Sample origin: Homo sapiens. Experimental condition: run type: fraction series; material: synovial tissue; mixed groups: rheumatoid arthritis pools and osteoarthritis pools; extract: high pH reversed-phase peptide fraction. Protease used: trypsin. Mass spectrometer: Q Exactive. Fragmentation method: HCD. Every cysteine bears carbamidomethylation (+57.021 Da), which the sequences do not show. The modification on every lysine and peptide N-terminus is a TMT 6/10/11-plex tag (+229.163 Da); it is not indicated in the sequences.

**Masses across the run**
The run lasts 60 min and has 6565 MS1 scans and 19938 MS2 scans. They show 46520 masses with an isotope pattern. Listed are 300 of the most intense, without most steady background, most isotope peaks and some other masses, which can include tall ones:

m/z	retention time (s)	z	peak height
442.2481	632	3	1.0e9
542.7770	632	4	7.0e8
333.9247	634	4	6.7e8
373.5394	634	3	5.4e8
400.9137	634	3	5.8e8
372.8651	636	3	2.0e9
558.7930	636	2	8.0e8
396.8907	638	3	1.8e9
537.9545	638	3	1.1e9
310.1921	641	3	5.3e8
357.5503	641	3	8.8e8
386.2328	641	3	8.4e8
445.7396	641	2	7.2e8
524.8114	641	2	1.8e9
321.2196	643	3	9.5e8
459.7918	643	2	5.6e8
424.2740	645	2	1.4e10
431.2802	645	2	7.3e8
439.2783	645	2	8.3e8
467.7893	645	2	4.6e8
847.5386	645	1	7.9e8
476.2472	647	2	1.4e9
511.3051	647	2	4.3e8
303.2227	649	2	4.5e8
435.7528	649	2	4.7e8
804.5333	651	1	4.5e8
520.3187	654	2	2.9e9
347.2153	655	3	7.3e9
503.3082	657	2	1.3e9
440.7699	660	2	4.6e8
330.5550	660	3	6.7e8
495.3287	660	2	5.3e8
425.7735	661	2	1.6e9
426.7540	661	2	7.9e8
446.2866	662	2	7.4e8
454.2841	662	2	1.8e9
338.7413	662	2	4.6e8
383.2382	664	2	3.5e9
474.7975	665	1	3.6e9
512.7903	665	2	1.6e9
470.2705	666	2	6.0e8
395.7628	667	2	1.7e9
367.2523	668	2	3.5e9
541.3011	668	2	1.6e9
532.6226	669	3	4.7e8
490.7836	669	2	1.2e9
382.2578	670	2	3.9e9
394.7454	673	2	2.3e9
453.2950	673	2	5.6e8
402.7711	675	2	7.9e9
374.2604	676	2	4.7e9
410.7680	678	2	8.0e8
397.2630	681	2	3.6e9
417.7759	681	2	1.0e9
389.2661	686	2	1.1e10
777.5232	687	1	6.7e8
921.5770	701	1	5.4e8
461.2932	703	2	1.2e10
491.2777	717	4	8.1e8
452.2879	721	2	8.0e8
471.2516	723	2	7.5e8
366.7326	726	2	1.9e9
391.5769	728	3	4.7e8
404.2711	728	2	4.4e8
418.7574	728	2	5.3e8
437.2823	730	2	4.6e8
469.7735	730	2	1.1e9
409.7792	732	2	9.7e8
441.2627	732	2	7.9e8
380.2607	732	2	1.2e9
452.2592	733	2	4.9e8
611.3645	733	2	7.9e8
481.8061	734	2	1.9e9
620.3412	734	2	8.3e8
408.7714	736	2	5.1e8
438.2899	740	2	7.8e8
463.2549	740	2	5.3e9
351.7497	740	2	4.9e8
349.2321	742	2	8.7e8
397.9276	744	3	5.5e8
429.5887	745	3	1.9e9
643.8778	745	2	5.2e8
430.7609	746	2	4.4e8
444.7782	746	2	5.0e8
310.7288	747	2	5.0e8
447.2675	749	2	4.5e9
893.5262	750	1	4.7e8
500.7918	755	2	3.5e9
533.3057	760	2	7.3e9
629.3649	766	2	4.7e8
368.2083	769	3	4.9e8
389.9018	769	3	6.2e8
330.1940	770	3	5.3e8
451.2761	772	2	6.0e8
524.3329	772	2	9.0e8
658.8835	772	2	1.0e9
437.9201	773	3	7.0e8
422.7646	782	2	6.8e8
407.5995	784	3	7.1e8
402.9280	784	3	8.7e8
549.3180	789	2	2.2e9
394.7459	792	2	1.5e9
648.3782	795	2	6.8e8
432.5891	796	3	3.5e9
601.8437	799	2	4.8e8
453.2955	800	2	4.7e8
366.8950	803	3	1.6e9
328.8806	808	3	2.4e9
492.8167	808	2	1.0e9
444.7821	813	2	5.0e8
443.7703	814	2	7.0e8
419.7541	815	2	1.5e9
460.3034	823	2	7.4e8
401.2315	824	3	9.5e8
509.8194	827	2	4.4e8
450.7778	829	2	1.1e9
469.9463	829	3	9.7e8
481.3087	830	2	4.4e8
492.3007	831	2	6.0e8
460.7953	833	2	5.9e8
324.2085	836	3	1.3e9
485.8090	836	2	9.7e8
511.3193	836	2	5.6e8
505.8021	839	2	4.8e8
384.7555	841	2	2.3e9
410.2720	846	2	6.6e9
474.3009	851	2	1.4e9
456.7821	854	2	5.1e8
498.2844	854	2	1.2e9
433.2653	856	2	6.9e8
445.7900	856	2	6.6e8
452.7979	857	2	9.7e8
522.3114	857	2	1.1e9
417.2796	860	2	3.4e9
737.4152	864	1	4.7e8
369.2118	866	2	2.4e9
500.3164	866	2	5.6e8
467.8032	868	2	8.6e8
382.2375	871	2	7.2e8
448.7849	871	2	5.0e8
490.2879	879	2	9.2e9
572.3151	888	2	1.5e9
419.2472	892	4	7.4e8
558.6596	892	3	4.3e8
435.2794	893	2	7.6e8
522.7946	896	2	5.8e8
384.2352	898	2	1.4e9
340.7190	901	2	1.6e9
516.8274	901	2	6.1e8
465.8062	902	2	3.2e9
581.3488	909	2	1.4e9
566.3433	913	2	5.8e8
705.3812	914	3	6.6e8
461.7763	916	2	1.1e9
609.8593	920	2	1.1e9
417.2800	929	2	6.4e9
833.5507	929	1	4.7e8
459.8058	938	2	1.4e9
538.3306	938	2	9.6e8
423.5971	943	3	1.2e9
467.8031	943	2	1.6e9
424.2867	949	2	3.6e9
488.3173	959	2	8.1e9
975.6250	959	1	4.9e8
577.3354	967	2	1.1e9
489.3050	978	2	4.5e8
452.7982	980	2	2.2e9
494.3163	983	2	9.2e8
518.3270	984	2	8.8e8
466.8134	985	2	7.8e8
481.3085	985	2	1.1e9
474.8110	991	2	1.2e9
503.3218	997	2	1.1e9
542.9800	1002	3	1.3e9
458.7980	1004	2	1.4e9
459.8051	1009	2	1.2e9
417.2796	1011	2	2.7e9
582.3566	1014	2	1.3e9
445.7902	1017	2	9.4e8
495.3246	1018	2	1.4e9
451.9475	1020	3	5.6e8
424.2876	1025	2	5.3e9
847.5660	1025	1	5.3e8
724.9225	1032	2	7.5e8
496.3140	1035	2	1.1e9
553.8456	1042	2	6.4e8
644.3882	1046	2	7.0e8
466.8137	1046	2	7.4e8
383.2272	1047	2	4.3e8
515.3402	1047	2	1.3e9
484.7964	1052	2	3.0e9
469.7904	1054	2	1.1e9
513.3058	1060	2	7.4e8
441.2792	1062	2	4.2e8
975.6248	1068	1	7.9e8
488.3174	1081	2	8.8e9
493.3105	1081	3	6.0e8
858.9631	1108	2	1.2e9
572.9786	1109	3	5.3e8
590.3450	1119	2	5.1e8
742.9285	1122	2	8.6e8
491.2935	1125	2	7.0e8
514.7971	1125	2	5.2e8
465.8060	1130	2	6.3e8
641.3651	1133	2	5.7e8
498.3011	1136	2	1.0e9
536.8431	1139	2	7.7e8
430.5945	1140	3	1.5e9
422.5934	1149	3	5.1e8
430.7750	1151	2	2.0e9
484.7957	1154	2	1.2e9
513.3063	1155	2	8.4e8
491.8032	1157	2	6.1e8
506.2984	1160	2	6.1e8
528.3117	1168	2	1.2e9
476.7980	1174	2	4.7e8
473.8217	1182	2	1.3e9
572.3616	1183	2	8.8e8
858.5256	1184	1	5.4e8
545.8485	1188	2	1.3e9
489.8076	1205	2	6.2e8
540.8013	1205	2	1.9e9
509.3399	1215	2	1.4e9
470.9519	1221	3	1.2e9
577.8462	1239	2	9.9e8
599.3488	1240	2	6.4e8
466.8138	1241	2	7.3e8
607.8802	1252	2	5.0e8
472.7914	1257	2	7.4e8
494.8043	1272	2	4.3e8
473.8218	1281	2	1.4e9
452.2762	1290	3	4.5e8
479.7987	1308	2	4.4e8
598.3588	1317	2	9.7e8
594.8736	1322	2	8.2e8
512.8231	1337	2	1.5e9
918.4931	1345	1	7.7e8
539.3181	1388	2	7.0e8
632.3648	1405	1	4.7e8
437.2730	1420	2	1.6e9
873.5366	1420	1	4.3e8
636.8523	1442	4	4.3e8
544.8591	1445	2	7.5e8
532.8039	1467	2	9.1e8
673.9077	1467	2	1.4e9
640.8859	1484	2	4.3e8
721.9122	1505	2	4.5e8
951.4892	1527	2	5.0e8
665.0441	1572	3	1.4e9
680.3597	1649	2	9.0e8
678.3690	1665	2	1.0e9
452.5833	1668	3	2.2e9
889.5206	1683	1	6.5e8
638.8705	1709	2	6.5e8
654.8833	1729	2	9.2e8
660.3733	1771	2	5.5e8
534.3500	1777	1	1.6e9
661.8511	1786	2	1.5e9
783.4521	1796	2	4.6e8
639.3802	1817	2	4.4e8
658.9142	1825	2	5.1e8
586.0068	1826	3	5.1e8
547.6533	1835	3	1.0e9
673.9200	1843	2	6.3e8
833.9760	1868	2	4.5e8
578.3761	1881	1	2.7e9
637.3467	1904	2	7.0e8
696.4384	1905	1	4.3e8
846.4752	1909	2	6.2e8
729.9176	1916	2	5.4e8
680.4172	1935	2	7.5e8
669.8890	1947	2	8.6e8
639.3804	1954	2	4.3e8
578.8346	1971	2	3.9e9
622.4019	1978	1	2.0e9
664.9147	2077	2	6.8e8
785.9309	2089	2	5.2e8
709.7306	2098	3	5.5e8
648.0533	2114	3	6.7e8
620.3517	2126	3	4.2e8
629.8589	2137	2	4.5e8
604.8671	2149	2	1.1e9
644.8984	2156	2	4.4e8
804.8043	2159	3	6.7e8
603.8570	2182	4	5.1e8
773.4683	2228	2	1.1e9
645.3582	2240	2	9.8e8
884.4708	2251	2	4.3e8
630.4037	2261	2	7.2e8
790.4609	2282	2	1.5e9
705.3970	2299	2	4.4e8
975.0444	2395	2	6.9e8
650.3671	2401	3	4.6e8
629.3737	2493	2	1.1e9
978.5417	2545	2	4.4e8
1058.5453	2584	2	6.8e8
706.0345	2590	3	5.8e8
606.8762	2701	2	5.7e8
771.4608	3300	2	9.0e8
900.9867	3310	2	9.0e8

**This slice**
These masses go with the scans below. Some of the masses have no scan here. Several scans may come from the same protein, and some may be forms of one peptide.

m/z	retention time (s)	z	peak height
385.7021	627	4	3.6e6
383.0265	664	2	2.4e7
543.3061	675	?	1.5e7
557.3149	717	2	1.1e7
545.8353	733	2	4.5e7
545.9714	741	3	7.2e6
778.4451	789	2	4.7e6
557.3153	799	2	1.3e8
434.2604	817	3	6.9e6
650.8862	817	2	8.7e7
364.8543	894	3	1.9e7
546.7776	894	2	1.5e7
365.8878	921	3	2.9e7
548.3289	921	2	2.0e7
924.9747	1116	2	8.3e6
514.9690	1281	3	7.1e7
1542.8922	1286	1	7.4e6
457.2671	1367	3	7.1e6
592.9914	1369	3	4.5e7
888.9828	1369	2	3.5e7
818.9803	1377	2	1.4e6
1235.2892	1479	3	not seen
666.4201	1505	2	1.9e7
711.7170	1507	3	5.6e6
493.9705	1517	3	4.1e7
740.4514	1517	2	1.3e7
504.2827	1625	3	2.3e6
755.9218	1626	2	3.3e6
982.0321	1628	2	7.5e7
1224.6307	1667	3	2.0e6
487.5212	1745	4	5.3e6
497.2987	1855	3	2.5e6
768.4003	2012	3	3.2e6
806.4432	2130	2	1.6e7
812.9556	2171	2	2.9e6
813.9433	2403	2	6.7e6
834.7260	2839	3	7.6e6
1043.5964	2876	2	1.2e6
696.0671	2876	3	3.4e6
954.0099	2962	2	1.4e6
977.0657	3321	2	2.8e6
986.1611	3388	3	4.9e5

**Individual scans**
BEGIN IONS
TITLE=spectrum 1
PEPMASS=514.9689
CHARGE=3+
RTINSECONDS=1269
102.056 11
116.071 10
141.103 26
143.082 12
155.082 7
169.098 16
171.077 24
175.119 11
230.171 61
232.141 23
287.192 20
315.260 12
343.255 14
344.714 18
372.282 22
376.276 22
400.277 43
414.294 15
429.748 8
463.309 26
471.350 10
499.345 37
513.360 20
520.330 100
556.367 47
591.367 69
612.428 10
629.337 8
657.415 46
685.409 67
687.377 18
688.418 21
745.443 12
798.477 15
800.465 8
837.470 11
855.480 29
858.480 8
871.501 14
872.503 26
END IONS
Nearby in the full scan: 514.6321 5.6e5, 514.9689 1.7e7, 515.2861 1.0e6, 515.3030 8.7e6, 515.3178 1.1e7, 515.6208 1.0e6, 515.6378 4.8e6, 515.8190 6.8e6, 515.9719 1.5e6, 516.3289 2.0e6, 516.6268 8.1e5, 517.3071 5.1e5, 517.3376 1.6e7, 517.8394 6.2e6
Top candidate: GLVGEP[+15.9949]GPAGSK
Est. probability: 90%
Ion assignments:
- y1, 376.276
- y2, 463.309
- y3, 520.330
- y4, 591.367
- y5, 688.418
- y5²⁺, 344.714
- y6, 745.443
- y7²⁺, 429.748
- b1, 287.192
- b2, 400.277
- b3, 499.345
- b4, 556.367
- b5, 685.409
- b7, 855.480
- b7-H2O, 837.470
- a2, 372.282
- a3, 471.350
- a5, 657.415
- PA-CO internal, 141.103
- P[+15.9949]G-CO internal, 143.082
- GP internal, 155.082
- PA internal, 169.098
- P[+15.9949]G internal, 171.077
- E immonium, 102.056
- cleaved tag, 230.171

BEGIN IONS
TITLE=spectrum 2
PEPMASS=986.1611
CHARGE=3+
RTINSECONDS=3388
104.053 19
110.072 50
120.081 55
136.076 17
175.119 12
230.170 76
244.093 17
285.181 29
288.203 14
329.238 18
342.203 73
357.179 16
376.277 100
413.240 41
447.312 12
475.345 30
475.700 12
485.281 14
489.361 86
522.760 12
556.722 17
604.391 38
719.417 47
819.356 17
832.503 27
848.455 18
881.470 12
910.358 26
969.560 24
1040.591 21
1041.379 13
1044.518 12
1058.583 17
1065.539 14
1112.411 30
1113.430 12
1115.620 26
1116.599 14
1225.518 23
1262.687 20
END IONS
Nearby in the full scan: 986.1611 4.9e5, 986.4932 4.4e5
Top candidate: ASSDCCMALLQDIFGPLEEDVK
Est. probability: 85%
Ion assignments:
- y1, 376.277
- y2, 475.345
- y4, 719.417
- y5, 848.455
- y7, 1058.583
- y8, 1115.620
- y9, 1262.687
- b6, 910.358
- b9, 1225.518
- y7-H2O, 1040.591
- LQD internal, 357.179
- M immonium, 104.053
- F immonium, 120.081
- cleaved tag, 230.170

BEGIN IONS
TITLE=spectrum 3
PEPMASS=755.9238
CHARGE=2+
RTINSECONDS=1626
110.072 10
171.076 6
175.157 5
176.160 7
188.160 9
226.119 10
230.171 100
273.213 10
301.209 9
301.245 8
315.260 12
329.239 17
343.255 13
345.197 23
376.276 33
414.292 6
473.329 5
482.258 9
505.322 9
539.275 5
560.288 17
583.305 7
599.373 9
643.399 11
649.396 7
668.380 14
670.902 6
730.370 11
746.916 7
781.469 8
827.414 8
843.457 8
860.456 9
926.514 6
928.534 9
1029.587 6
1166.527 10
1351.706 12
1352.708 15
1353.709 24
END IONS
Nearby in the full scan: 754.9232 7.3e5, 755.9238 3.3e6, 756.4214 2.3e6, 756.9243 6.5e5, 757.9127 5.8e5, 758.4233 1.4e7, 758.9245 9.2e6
Top candidate: DHTFLYEK
Est. probability: 99%
Ion assignments:
- y1, 376.276
- y2, 505.322
- y3, 668.380
- y4, 781.469
- y5, 928.534
- y6, 1029.587
- b1, 345.197
- b2, 482.258
- b3, 583.305
- b4, 730.370
- b5, 843.457
- precursor-H2O²⁺, 746.916
- H immonium, 110.072
- cleaved tag, 230.171

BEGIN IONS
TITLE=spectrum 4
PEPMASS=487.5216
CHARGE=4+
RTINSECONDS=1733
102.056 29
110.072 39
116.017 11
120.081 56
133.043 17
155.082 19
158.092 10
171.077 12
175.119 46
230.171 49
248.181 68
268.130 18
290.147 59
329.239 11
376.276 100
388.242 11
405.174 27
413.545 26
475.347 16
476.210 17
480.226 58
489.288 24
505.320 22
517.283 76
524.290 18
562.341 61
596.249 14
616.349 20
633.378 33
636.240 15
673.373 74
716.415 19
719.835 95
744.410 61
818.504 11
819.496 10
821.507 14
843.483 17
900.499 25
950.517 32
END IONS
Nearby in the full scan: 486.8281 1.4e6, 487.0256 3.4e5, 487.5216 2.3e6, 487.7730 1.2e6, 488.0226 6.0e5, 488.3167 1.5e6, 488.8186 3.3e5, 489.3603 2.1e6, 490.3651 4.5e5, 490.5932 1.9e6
Top candidate: TGEVGAVGPP[+15.9949]GFAGEK
Est. probability: 70%
Ion assignments:
- y1, 376.276
- y2, 505.320
- y3, 562.341
- y4, 633.378
- y7, 950.517
- y8²⁺, 524.290
- b2, 388.242
- b3, 517.283
- b4, 616.349
- b5, 673.373
- b6, 744.410
- b7, 843.483
- b8, 900.499
- a3, 489.288
- a6, 716.415
- GP internal, 155.082
- P[+15.9949]G internal, 171.077
- GPP[+15.9949] internal, 268.130
- E immonium, 102.056
- F immonium, 120.081
- cleaved tag, 230.171

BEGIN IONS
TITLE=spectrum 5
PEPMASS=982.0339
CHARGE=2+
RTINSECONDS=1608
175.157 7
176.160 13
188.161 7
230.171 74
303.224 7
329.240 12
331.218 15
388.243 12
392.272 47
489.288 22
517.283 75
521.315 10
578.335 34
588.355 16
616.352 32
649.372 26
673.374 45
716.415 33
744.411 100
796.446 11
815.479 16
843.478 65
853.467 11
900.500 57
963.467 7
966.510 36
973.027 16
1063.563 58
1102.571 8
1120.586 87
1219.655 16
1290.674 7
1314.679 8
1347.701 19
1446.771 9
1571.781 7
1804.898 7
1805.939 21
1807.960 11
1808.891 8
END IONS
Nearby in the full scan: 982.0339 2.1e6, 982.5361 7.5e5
Top candidate: no reliable match

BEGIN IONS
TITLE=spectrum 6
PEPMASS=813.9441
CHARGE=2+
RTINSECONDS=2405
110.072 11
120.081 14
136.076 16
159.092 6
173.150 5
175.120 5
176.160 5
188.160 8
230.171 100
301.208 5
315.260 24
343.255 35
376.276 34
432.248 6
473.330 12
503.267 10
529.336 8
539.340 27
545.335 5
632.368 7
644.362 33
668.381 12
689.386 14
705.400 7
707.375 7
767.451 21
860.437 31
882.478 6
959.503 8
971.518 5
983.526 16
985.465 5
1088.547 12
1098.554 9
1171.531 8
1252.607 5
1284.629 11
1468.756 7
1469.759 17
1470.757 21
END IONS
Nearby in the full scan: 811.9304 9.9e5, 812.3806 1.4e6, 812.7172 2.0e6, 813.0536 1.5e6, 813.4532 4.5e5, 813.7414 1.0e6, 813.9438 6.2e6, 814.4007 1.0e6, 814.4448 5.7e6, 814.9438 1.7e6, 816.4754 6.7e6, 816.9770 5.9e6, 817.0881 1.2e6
Top candidate: LWDTDVEYK
Est. probability: 99%
Ion assignments:
- y1, 376.276
- y2, 539.340
- y3, 668.381
- y4, 767.451
- y5, 882.478
- y6, 983.526
- y7, 1098.554
- y8, 1284.629
- b1, 343.255
- b2, 529.336
- b3, 644.362
- b5, 860.437
- b6, 959.503
- b7, 1088.547
- a1, 315.260
- Y immonium, 136.076
- W immonium, 159.092
- cleaved tag, 230.171
Further peaks fit a co-eluting peptide: FSGWYDADLSPAGHEEAK [z=3] - y4 705.400, b4 707.375, b6 985.465, b8 1171.531

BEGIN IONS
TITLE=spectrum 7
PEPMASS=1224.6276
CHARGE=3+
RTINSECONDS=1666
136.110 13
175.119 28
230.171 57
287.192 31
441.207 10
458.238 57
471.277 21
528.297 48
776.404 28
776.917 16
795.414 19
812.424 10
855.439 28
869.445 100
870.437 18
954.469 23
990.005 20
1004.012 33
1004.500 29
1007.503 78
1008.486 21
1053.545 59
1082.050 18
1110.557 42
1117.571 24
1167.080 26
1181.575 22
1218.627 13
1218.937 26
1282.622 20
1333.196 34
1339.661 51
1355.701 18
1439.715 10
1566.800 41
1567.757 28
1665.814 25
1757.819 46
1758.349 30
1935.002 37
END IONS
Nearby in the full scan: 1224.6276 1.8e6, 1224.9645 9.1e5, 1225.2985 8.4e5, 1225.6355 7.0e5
Top candidate: GPSGPP[+15.9949]GP[+15.9949]DGNKGEP[+15.9949]GVVGAVGTAGPSGPSGLPGER
Est. probability: 65%
Ion assignments:
- y1, 175.119
- y4, 458.238
- y8, 812.424
- y9, 869.445
- y11, 1053.545
- y12, 1110.557
- y13, 1181.575
- y14, 1282.622
- y15, 1339.661
- y18, 1566.800
- y22, 1935.002
- b1, 287.192
- b3, 471.277
- b4, 528.297
- b7, 795.414
- b12²⁺, 776.404
- b16²⁺, 954.469
- b17²⁺, 1004.012
- b19²⁺, 1082.050
- b20²⁺, 1117.571
- y4-NH3, 441.207
- precursor-H2O³⁺, 1218.627
- precursor-NH3³⁺, 1218.937
- cleaved tag, 230.171

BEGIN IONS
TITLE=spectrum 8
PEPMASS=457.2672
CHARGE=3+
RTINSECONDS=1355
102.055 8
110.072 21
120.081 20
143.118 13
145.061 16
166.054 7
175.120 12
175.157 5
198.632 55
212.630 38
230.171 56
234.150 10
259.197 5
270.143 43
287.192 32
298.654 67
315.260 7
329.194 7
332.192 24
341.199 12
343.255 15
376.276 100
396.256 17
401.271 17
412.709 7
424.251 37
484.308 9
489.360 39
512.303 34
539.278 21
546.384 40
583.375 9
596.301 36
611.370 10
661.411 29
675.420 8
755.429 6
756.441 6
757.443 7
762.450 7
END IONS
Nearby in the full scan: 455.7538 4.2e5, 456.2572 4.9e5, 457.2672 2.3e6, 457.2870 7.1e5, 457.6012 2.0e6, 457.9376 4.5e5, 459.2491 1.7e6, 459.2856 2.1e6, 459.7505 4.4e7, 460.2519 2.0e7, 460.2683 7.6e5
Top candidate: GHN[+0.9840]GLDGLK
Est. probability: 99%
Ion assignments:
- y1, 376.276
- y2, 489.360
- y3, 546.384
- y4, 661.411
- b1, 287.192
- b2, 424.251
- b2²⁺, 212.630
- b3, 539.278
- b3²⁺, 270.143
- b4, 596.301
- b4²⁺, 298.654
- b6²⁺, 412.709
- a1, 259.197
- a2, 396.256
- H immonium, 110.072
- cleaved tag, 230.171

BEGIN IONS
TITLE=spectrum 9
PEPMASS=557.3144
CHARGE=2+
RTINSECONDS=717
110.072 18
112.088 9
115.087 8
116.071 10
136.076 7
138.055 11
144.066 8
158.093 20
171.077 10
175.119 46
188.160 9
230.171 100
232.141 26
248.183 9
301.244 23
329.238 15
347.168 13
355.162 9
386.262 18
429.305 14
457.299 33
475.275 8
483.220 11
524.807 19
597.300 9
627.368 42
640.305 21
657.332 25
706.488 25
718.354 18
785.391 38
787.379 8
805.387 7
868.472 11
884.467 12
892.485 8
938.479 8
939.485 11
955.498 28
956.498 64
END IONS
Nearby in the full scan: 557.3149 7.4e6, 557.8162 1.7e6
Top candidate: VGAP[+15.9949]GP[+15.9949]AGAR
Est. probability: 75%
Ion assignments:
- y1, 175.119
- y7, 657.332
- y9, 785.391
- b1, 329.238
- b2, 386.262
- b3, 457.299
- b5, 627.368
- b8, 868.472
- y1-NH3, 158.093
- y7-NH3, 640.305
- a1, 301.244
- a3, 429.305
- AP[+15.9949]GP[+15.9949] internal, 355.162
- P[+15.9949]GP[+15.9949]AGA internal, 483.220
- R-NH3 immonium, 112.088
- cleaved tag, 230.171

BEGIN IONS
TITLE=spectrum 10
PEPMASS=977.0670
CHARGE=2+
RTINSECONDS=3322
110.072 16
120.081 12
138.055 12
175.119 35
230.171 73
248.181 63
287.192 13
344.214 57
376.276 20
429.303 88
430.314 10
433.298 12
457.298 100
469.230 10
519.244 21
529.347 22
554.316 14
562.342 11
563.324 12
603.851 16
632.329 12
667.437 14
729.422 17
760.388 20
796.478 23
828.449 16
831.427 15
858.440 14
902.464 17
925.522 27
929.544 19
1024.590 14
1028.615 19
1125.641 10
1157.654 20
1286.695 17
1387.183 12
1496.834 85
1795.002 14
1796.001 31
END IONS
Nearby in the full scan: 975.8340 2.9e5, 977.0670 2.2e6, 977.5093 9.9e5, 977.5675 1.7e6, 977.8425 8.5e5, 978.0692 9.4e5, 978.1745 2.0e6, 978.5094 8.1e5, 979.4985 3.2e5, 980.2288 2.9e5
Top candidate: GGLPLEEVTVAEVLAAR
Est. probability: 99%
Ion assignments:
- y1, 175.119
- y5, 529.347
- y7, 729.422
- y9, 929.544
- y10, 1028.615
- y11, 1157.654
- y12, 1286.695
- y14, 1496.834
- b1, 287.192
- b2, 344.214
- b3, 457.298
- b5, 667.437
- b6, 796.478
- b7, 925.522
- b8, 1024.590
- b9, 1125.641
- a3, 429.303
- PLEE internal, 469.230
- cleaved tag, 230.171

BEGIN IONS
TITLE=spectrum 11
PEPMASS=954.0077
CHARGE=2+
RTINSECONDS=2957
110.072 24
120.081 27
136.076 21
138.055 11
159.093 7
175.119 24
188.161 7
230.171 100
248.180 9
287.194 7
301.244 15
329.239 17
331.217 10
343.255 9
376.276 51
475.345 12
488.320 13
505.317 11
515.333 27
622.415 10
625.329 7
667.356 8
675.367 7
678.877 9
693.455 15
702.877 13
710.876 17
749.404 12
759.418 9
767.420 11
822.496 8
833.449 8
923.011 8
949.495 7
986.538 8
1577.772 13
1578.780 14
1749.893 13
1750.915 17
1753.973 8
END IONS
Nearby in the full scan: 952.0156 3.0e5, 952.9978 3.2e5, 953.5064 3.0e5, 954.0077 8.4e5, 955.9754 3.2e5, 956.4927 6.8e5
Top candidate: GFSLDEATNLN[+0.9840]GGLLR
Est. probability: 75%
Ion assignments:
- y1, 175.119
- y5, 515.333
- b1, 287.194
- b5, 749.404
- b7, 949.495
- F immonium, 120.081
- cleaved tag, 230.171

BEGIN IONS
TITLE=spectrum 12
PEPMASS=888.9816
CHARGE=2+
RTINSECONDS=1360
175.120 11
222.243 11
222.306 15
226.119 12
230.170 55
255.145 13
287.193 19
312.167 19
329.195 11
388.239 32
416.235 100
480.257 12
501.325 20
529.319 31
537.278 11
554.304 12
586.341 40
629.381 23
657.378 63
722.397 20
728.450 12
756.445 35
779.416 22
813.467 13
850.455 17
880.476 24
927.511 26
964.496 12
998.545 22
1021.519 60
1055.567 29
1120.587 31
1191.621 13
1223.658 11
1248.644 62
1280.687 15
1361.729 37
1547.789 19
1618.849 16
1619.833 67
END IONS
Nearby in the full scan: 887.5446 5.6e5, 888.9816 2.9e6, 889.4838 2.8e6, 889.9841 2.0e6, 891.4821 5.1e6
Top candidate: GEIGAVGNAGPAGPAGPR
Est. probability: 99%
Ion assignments:
- y1, 175.120
- y3, 329.195
- y6, 554.304
- y8, 722.397
- y9, 779.416
- y10, 850.455
- y11, 964.496
- y12, 1021.519
- y13, 1120.587
- y14, 1191.621
- y15, 1248.644
- y16, 1361.729
- b1, 287.193
- b2, 416.235
- b3, 529.319
- b4, 586.341
- b5, 657.378
- b6, 756.445
- b7, 813.467
- b8, 927.511
- b9, 998.545
- b10, 1055.567
- b12, 1223.658
- b13, 1280.687
- y2-NH3, 255.145
- y3-NH3, 312.167
- y5-NH3, 480.257
- y6-NH3, 537.278
- a2, 388.239
- a3, 501.325
- a5, 629.381
- a6, 728.450
- precursor-NH3²⁺, 880.476
- AGP internal, 226.119
- cleaved tag, 230.170

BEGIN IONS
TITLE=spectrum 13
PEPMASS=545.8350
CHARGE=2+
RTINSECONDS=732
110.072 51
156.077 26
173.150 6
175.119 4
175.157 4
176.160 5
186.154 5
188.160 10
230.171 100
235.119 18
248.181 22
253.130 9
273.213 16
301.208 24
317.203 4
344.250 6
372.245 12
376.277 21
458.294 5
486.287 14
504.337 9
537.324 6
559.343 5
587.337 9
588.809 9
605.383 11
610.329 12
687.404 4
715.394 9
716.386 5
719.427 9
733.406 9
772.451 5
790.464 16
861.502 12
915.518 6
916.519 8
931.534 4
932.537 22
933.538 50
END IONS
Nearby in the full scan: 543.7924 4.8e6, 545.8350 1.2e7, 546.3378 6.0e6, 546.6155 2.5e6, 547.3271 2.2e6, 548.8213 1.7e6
Top candidate: AAASGGAK
Est. probability: 95%
Ion assignments:
- y1, 376.277
- y3, 504.337
- y6, 719.427
- y7, 790.464
- b1, 301.208
- b2, 372.245
- b5, 587.337
- b7, 715.394
- y7-H2O, 772.451
- a1, 273.213
- a2, 344.250
- a5, 559.343
- a7, 687.404
- precursor-NH3²⁺, 537.324
- cleaved tag, 230.171

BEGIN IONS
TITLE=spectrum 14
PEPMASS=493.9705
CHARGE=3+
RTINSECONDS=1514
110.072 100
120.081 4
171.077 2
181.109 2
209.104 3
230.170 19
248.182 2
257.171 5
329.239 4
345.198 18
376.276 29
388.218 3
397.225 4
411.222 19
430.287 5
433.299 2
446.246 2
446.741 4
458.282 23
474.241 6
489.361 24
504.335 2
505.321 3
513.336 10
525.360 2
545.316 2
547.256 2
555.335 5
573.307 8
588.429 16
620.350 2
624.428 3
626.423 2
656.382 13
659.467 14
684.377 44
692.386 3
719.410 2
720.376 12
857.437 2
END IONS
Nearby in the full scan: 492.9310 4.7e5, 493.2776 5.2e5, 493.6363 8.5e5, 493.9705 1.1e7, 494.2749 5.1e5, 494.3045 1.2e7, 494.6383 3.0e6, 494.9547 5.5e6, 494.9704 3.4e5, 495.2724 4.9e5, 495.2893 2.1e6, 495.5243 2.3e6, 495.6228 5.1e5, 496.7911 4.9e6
Top candidate: DLPEHAVLK
Est. probability: 99%
Ion assignments:
- y1, 376.276
- y2, 489.361
- y3, 588.429
- y4, 659.467
- b1, 345.198
- b2, 458.282
- b3, 555.335
- b4, 684.377
- b5²⁺, 411.222
- b6²⁺, 446.741
- a2, 430.287
- a4, 656.382
- HA-CO internal, 181.109
- HA internal, 209.104
- H immonium, 110.072
- cleaved tag, 230.170

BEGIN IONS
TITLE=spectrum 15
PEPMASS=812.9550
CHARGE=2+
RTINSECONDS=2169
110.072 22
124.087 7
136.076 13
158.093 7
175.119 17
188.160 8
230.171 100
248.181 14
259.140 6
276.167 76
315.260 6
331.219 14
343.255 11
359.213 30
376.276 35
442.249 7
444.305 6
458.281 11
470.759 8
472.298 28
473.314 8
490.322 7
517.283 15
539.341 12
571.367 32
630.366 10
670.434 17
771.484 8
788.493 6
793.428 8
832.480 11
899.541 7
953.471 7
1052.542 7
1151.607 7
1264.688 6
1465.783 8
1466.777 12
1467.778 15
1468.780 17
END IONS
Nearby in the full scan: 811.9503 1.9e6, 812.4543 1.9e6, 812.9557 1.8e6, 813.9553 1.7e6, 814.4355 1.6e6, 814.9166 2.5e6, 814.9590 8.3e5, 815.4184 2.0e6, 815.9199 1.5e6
Top candidate: SAEIYPIMDK
Est. probability: 90%
Ion assignments:
- y1, 376.276
- y5, 832.480
- b3, 517.283
- b4, 630.366
- b5, 793.428
- Y immonium, 136.076
- cleaved tag, 230.171

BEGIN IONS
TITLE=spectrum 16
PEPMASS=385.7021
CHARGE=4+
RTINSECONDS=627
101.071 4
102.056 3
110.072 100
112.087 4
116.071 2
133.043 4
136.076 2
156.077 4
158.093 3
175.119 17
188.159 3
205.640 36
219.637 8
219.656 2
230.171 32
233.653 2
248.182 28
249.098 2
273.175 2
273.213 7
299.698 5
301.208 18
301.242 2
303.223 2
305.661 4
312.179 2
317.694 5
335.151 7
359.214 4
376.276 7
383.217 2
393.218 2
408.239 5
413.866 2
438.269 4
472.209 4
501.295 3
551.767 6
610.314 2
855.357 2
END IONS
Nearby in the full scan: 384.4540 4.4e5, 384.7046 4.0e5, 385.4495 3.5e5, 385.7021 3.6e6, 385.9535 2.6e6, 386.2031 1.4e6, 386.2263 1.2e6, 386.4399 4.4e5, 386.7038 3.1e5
Top candidate: unknown

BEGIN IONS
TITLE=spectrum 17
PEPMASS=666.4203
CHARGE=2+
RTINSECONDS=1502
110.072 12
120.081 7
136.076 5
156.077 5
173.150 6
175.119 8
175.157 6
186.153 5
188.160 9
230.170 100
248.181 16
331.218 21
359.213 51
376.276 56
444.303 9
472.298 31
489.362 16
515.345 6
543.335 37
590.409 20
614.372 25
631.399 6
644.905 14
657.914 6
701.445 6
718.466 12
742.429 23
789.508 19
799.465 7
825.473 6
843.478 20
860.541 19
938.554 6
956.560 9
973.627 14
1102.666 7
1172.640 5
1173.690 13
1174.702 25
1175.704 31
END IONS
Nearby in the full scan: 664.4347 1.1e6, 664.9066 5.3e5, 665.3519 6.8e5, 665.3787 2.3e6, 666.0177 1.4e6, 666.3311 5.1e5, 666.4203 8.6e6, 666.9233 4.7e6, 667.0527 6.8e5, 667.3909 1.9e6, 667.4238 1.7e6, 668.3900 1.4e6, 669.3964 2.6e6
Top candidate: ELAAQTIK
Est. probability: 99%
Ion assignments:
- y1, 376.276
- y2, 489.362
- y3, 590.409
- y4, 718.466
- y5, 789.508
- y6, 860.541
- y7, 973.627
- b1, 359.213
- b2, 472.298
- b3, 543.335
- b4, 614.372
- b5, 742.429
- b6, 843.478
- b7, 956.560
- y4-NH3, 701.445
- b6-H2O, 825.473
- b7-H2O, 938.554
- a1, 331.218
- a2, 444.303
- cleaved tag, 230.170

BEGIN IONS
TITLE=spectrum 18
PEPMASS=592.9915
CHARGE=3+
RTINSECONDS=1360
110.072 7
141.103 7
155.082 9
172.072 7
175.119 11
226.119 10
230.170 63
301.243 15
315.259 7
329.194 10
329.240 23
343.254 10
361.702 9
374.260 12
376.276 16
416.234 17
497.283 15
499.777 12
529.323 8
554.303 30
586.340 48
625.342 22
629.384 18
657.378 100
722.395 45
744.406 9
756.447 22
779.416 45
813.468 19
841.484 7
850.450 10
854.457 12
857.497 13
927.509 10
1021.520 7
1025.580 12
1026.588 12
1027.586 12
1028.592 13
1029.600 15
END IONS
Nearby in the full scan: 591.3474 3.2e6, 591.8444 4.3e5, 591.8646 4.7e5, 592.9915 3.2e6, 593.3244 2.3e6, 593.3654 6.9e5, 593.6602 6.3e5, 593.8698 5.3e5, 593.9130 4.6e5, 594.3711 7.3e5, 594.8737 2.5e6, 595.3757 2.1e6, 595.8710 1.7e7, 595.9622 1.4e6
Same neutral mass as scan 12, at another charge and at about the same time. Shared peaks include that scan's b8, y1, y3, y6, y8, y9, y10 and y12.
Top candidate: GEIGAVGNAGPAGPAGPR
Est. probability: 99%
Ion assignments:
- y1, 175.119
- y3, 329.194
- y5, 497.283
- y6, 554.303
- y7, 625.342
- y8, 722.395
- y8²⁺, 361.702
- y9, 779.416
- y10, 850.450
- y12, 1021.520
- b2, 416.234
- b3, 529.323
- b4, 586.340
- b5, 657.378
- b6, 756.447
- b7, 813.468
- b8, 927.509
- a5, 629.384
- GP internal, 155.082
- GN internal, 172.072
- AGP internal, 226.119
- cleaved tag, 230.170

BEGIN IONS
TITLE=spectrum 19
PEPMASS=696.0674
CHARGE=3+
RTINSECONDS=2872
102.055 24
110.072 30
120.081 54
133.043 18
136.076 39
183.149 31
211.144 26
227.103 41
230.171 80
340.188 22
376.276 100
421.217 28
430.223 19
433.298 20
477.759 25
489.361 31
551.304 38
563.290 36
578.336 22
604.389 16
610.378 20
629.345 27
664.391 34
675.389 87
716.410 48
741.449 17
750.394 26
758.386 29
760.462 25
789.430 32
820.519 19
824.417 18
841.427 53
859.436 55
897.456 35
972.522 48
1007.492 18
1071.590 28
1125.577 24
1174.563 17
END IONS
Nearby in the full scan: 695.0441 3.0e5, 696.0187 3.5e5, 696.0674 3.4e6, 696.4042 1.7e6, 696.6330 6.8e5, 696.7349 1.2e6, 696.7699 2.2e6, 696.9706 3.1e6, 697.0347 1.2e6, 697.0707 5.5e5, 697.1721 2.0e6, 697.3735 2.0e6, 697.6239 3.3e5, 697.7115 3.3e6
Top candidate: GDNLETLVLLNPSDK
Est. probability: 99%
Ion assignments:
- y1, 376.276
- y3, 578.336
- y4, 675.389
- y5, 789.430
- b4, 629.345
- b5, 758.386
- b6, 859.436
- b7, 972.522
- b8, 1071.590
- b6-H2O, 841.427
- E immonium, 102.055
- cleaved tag, 230.171

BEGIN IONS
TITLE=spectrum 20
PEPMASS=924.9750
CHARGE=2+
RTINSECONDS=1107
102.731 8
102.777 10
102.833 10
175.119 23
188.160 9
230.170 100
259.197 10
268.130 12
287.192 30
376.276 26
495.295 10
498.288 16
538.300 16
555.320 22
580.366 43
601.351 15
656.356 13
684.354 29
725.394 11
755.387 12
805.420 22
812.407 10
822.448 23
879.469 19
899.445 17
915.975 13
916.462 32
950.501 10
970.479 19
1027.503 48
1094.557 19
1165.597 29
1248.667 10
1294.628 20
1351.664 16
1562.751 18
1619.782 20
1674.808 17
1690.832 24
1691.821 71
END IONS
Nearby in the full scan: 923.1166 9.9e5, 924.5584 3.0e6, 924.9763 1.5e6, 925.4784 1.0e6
Top candidate: GPNGEAGSAGPP[+15.9949]GPP[+15.9949]GLR
Est. probability: 70%
Ion assignments:
- y1, 175.119
- y5, 555.320
- y7, 725.394
- y8, 822.448
- y9, 879.469
- y10, 950.501
- y12, 1094.557
- y13, 1165.597
- y15, 1351.664
- y17, 1562.751
- b1, 287.192
- b3, 498.288
- b5, 684.354
- b6, 755.387
- b7, 812.407
- b8, 899.445
- b9, 970.479
- b10, 1027.503
- b13, 1294.628
- b17, 1674.808
- y5-NH3, 538.300
- y8-NH3, 805.420
- a1, 259.197
- a5, 656.356
- precursor-H2O²⁺, 915.975
- precursor-NH3²⁺, 916.462
- GPP[+15.9949] internal, 268.130
- cleaved tag, 230.170

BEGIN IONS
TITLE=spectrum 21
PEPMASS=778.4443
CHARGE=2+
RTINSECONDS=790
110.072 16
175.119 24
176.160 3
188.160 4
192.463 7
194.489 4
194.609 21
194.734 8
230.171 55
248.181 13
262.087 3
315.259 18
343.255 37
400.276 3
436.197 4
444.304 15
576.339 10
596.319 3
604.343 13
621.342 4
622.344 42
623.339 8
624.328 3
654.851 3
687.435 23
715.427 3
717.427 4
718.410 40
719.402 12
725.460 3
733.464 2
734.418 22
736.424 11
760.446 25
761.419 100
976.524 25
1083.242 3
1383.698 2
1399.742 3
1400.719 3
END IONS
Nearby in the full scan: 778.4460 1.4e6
Top candidate: unassigned

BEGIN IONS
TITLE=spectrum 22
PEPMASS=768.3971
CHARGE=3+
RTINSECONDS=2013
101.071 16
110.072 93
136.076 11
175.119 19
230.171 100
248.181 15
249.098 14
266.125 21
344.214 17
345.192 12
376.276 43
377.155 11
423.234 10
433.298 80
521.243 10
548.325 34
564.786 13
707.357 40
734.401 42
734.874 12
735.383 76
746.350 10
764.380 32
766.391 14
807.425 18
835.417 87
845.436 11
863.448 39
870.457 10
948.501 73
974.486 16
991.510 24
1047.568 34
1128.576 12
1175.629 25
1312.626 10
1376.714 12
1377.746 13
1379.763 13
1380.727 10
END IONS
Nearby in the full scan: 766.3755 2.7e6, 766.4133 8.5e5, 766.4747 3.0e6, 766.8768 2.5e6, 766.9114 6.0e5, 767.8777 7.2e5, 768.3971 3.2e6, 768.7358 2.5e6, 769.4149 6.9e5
Top candidate: NFTDGALVQHQEWDGK
Est. probability: 99%
Ion assignments:
- y1, 376.276
- y2, 433.298
- y3, 548.325
- y4, 734.401
- y5, 863.448
- y6, 991.510
- y7, 1128.576
- y7²⁺, 564.786
- b1, 344.214
- b4, 707.357
- b5, 764.380
- b6, 835.417
- b7, 948.501
- b8, 1047.568
- b9, 1175.629
- y5-H2O, 845.436
- y6-NH3, 974.486
- a6, 807.425
- QH internal, 266.125
- Q immonium, 101.071
- H immonium, 110.072
- cleaved tag, 230.171

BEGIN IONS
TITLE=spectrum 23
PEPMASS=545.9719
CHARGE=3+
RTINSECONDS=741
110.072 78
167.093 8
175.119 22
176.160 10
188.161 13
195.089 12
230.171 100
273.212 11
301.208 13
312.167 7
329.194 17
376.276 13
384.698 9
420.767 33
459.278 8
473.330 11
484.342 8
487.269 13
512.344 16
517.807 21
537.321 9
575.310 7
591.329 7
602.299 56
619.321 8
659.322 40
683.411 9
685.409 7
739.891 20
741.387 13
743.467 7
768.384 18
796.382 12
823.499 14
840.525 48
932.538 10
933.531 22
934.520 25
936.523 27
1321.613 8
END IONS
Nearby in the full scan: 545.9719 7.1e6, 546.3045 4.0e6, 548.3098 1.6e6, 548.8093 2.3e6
Top candidate: AGEDGHPGKPGR
Est. probability: 99%
Ion assignments:
- y1, 175.119
- y3, 329.194
- y5, 743.467
- y6, 840.525
- y6²⁺, 420.767
- y8²⁺, 517.807
- b1, 301.208
- b3, 487.269
- b4, 602.299
- b5, 659.322
- b6, 796.382
- y3-NH3, 312.167
- y6-NH3, 823.499
- a1, 273.212
- a3, 459.278
- a6, 768.384
- GH-CO internal, 167.093
- GH internal, 195.089
- PGK internal, 512.344
- H immonium, 110.072
- cleaved tag, 230.171

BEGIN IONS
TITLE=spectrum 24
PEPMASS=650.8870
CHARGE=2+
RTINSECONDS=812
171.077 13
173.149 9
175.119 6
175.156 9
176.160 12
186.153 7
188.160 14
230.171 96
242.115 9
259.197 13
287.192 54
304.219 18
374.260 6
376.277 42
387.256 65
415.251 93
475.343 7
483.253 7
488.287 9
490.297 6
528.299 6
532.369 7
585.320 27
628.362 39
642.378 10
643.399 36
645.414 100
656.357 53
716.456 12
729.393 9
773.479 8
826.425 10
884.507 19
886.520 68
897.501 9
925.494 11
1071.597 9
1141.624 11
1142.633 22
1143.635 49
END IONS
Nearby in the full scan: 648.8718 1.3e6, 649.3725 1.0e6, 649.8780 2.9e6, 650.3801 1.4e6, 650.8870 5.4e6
Top candidate: GQP[+15.9949]GAP[+15.9949]GVK
Est. probability: 90%
Ion assignments:
- y1, 376.277
- y2, 475.343
- y3, 532.369
- y4, 645.414
- y5, 716.456
- y6, 773.479
- y7, 886.520
- b1, 287.192
- b2, 415.251
- b3, 528.299
- b4, 585.320
- b5, 656.357
- b7, 826.425
- b8, 925.494
- a1, 259.197
- a2, 387.256
- a5, 628.362
- a8, 897.501
- precursor-NH3²⁺, 642.378
- P[+15.9949]G internal, 171.077
- QP[+15.9949] internal, 242.115
- cleaved tag, 230.171

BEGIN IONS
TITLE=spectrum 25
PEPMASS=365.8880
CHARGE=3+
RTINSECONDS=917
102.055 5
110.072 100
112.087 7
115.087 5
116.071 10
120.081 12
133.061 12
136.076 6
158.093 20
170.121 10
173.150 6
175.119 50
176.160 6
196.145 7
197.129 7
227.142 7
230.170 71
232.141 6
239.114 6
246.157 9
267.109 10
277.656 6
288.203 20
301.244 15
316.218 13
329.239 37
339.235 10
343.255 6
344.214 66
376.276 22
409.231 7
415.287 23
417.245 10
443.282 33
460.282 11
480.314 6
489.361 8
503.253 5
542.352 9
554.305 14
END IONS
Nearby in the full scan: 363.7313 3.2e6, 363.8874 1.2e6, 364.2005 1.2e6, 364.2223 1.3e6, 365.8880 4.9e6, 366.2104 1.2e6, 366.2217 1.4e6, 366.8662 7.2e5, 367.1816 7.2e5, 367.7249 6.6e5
Top candidate: NVVHELR
Est. probability: 99%
Ion assignments:
- y1, 175.119
- y2, 288.203
- y3, 417.245
- y4, 554.305
- y4²⁺, 277.656
- b1, 344.214
- b2, 443.282
- b3, 542.352
- y1-NH3, 158.093
- a1, 316.218
- a2, 415.287
- HE-CO internal, 239.114
- HE internal, 267.109
- E immonium, 102.055
- H immonium, 110.072
- R-NH3 immonium, 112.087
- cleaved tag, 230.170

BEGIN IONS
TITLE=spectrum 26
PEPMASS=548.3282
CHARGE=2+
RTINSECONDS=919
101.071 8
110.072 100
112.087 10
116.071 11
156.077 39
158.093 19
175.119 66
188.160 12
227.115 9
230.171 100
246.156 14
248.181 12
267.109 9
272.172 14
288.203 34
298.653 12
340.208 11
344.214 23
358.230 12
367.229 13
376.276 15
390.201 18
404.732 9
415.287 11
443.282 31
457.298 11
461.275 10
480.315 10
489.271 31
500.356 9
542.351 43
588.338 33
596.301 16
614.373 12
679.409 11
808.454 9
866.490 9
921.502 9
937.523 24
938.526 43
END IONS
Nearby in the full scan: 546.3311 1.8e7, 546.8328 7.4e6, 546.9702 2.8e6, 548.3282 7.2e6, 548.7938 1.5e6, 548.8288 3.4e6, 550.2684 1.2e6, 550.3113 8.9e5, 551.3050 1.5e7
Same neutral mass as scan 25, in a different charge state and at about the same time. Recurring here: that scan's b1, b2, b3, y1 and y2.
Top candidate: NVVHELR
Est. probability: 99%
Ion assignments:
- y1, 175.119
- y2, 288.203
- b1, 344.214
- b2, 443.282
- b3, 542.351
- b4, 679.409
- b4²⁺, 340.208
- b5, 808.454
- b5²⁺, 404.732
- b6²⁺, 461.275
- y1-NH3, 158.093
- a2, 415.287
- HE internal, 267.109
- H immonium, 110.072
- R-NH3 immonium, 112.087
- cleaved tag, 230.171

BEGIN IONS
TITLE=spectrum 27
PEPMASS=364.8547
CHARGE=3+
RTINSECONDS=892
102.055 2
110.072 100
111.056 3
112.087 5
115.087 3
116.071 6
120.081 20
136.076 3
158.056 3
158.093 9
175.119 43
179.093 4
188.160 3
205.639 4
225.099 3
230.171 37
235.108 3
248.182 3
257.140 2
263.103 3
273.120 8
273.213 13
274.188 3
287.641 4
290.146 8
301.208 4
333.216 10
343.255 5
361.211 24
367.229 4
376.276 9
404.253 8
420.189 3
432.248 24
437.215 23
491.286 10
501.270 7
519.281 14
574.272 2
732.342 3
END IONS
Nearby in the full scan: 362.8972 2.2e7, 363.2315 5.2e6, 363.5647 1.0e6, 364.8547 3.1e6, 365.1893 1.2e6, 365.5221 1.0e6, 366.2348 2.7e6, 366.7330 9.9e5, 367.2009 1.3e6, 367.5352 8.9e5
Top candidate: MAQDGWR
Est. probability: 95%
Ion assignments:
- y1, 175.119
- b1, 361.211
- b2, 432.248
- b5, 732.342
- y1-NH3, 158.093
- a1, 333.216
- a2, 404.253
- R-NH3 immonium, 112.087
- cleaved tag, 230.171

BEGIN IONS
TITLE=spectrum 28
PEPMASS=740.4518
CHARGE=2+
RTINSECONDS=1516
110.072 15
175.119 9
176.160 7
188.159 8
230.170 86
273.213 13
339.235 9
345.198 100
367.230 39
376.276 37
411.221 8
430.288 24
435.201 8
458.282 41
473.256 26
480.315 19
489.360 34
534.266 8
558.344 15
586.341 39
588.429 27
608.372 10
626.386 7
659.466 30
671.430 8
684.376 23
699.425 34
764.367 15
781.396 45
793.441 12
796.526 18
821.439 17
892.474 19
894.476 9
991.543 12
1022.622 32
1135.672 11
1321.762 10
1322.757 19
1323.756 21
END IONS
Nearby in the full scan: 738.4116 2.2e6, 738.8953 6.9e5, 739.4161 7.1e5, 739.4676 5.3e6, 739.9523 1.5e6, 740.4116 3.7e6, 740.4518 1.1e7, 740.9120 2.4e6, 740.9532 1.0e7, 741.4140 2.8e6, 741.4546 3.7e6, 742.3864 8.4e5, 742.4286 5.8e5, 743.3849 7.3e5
The same neutral mass as scan 14, in a different charge state and at about the same time. Recurring here: that scan's b1, b2, b4, b5²⁺, y1, y2, y3 and y4.
Top candidate: DLPEHAVLK
Est. probability: 99%
Ion assignments:
- y1, 376.276
- y2, 489.360
- y3, 588.429
- y4, 659.466
- y5, 796.526
- y7, 1022.622
- b1, 345.198
- b2, 458.282
- b4, 684.376
- b5, 821.439
- b5²⁺, 411.221
- b6, 892.474
- b7, 991.543
- a2, 430.288
- a5, 793.441
- PEHA internal, 435.201
- PEHAV internal, 534.266
- H immonium, 110.072
- cleaved tag, 230.170
Further peaks fit a co-eluting peptide: DQLLPPSPNNR [z=2] - y1 175.119, b2 473.256, b3 586.341, b4 699.425, y7 781.396, y8 894.476

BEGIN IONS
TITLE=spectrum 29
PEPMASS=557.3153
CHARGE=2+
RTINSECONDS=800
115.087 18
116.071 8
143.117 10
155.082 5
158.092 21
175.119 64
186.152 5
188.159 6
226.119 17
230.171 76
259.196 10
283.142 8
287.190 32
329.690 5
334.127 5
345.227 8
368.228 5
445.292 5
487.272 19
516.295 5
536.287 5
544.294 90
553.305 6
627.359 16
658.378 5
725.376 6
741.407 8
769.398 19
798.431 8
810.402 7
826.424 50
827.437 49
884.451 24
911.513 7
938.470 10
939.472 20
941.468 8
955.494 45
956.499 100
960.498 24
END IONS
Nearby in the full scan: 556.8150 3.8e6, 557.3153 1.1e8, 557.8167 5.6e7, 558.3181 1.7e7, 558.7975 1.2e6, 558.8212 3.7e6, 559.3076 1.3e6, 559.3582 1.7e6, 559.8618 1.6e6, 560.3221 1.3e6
Top candidate: GP[+15.9949]SGPQGIR
Est. probability: 75%
Ion assignments:
- y1, 175.119
- y3, 345.227
- y6, 627.359
- y8, 827.437
- b1, 287.190
- b3, 487.272
- b4, 544.294
- b6, 769.398
- b7, 826.424
- y1-NH3, 158.092
- y5-NH3, 553.305
- y8-NH3, 810.402
- a1, 259.196
- a4, 516.295
- a6, 741.407
- a7, 798.431
- GP internal, 155.082
- PQ internal, 226.119
- GPQ internal, 283.142
- cleaved tag, 230.171

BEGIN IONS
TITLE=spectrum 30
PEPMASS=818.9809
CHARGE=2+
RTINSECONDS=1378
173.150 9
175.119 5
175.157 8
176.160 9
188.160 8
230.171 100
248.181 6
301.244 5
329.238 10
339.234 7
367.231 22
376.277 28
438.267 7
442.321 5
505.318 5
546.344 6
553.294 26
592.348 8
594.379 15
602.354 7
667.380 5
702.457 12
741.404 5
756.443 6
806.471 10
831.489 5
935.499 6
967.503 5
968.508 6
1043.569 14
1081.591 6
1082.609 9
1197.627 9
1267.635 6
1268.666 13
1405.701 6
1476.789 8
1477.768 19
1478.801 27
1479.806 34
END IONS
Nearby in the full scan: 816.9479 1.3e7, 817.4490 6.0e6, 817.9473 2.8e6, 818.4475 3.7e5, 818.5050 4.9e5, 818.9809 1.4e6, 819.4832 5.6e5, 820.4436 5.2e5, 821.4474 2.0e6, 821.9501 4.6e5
Top candidate: KDEPDAFK
Est. probability: 95%
Ion assignments:
- y1, 376.277
- y3, 594.379
- y5, 806.471
- y6, 935.499
- b2, 702.457
- b3, 831.489
- b5, 1043.569
- cleaved tag, 230.171

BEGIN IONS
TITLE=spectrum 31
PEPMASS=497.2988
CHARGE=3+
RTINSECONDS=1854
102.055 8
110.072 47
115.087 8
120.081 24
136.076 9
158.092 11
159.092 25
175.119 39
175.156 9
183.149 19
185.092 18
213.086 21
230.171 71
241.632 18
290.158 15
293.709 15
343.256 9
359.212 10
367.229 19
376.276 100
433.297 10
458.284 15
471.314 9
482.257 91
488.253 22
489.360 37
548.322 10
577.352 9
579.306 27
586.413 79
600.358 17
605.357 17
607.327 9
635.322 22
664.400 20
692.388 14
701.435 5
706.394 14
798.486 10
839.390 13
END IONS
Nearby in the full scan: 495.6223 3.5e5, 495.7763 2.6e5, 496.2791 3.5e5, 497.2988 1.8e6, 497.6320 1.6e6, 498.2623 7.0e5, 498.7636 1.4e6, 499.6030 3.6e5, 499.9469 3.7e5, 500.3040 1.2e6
Top candidate: HDPLPDPLK
Est. probability: 99%
Ion assignments:
- y1, 376.276
- y2, 489.360
- y3, 586.413
- y3²⁺, 293.709
- y4, 701.435
- y5, 798.486
- b1, 367.229
- b2, 482.257
- b2²⁺, 241.632
- b3, 579.306
- b3²⁺, 290.158
- b4, 692.388
- a4, 664.400
- DP-CO internal, 185.092
- DP internal, 213.086
- H immonium, 110.072
- cleaved tag, 230.171

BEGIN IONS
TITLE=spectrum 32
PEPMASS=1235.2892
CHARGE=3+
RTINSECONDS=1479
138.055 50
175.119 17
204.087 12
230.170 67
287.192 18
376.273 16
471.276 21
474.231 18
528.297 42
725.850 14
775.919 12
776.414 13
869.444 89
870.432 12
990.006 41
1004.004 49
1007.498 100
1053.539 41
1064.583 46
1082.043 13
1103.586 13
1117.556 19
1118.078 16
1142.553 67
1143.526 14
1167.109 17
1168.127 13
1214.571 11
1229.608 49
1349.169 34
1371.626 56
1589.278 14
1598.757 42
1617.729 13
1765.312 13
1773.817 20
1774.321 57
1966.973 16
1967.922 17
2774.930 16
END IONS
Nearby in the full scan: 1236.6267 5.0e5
Top candidate: no confident match

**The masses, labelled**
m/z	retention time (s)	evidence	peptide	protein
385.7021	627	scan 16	no label	-
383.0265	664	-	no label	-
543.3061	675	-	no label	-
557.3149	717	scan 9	VGAP[+15.9949]GP[+15.9949]AGAR (uncertain)	COL1A2, if the peptide is right
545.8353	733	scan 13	AAASGGAK	DYNC1H1
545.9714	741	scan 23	AGEDGHPGKPGR	COL1A2
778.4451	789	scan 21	no label	-
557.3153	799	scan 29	GP[+15.9949]SGPQGIR (uncertain)	COL1A2, if the peptide is right
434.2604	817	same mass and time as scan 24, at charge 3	GQP[+15.9949]GAP[+15.9949]GVK	COL1A2
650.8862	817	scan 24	GQP[+15.9949]GAP[+15.9949]GVK	COL1A2
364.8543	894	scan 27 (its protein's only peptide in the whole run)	MAQDGWR	NAGA (rests on one peptide)
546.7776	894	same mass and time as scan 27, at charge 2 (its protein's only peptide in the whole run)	MAQDGWR	NAGA (rests on one peptide)
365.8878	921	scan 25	NVVHELR	DYNC1H1
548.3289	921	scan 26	NVVHELR	DYNC1H1
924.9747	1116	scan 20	GPNGEAGSAGPP[+15.9949]GPP[+15.9949]GLR (uncertain)	COL1A2, if the peptide is right
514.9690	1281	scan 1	GLVGEP[+15.9949]GPAGSK	COL1A2
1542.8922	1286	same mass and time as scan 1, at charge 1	GLVGEP[+15.9949]GPAGSK	COL1A2
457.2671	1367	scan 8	GHN[+0.9840]GLDGLK	COL1A2
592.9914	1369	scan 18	GEIGAVGNAGPAGPAGPR	COL1A2
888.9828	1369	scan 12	GEIGAVGNAGPAGPAGPR	COL1A2
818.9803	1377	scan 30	KDEPDAFK	P4HA1
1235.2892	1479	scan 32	no label	-
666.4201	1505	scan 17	ELAAQTIK	ITIH1
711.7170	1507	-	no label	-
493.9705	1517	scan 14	DLPEHAVLK	HNRNPU
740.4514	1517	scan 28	DLPEHAVLK	HNRNPU
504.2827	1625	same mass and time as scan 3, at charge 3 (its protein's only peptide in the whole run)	DHTFLYEK	ERG28 (rests on one peptide)
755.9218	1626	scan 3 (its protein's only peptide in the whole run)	DHTFLYEK	ERG28 (rests on one peptide)
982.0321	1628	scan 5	no label	-
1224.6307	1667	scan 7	GPSGPP[+15.9949]GP[+15.9949]DGNKGEP[+15.9949]GVVGAVGTAGPSGPSGLPGER (uncertain)	COL1A2, if the peptide is right
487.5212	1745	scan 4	TGEVGAVGPP[+15.9949]GFAGEK (uncertain)	COL1A2, if the peptide is right
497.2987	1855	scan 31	HDPLPDPLK	MAP1S
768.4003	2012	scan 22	NFTDGALVQHQEWDGK	FABP5 (or a close relative)
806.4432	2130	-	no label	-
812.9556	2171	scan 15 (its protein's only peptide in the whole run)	SAEIYPIMDK	CASP1 (rests on one peptide)
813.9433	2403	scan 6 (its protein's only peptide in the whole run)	LWDTDVEYK	TBL2 (rests on one peptide)
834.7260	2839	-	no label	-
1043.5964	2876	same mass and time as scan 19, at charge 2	GDNLETLVLLNPSDK	MAP1S
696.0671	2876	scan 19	GDNLETLVLLNPSDK	MAP1S
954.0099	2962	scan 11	GFSLDEATNLN[+0.9840]GGLLR (uncertain)	ITIH1, if the peptide is right
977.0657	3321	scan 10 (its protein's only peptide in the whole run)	GGLPLEEVTVAEVLAAR	ARSA (rests on one peptide)
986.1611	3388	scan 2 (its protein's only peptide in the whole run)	ASSDCCMALLQDIFGPLEEDVK	GBP2 (rests on one peptide)

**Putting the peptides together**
- Scans 1, 8, 12, 18, 23 and 24: 5 peptides of Collagen alpha-2(I) chain (COL1A2, P08123). These scans cover residues 141-152, 181-198, 265-282 and 343-354 of its 1366 residues. Scans 4, 7, 9, 20 and 29 may belong here too.
- Scans 13, 25 and 26: 2 peptides of Cytoplasmic dynein 1 heavy chain 1 (DYNC1H1, Q14204). These scans cover residues 957-963 and 4495-4502 of its 4646 residues.
- Scans 19 and 31: 2 peptides of Microtubule-associated protein 1S (MAP1S, Q66K74). These scans cover residues 82-96 and 821-829 of its 1059 residues.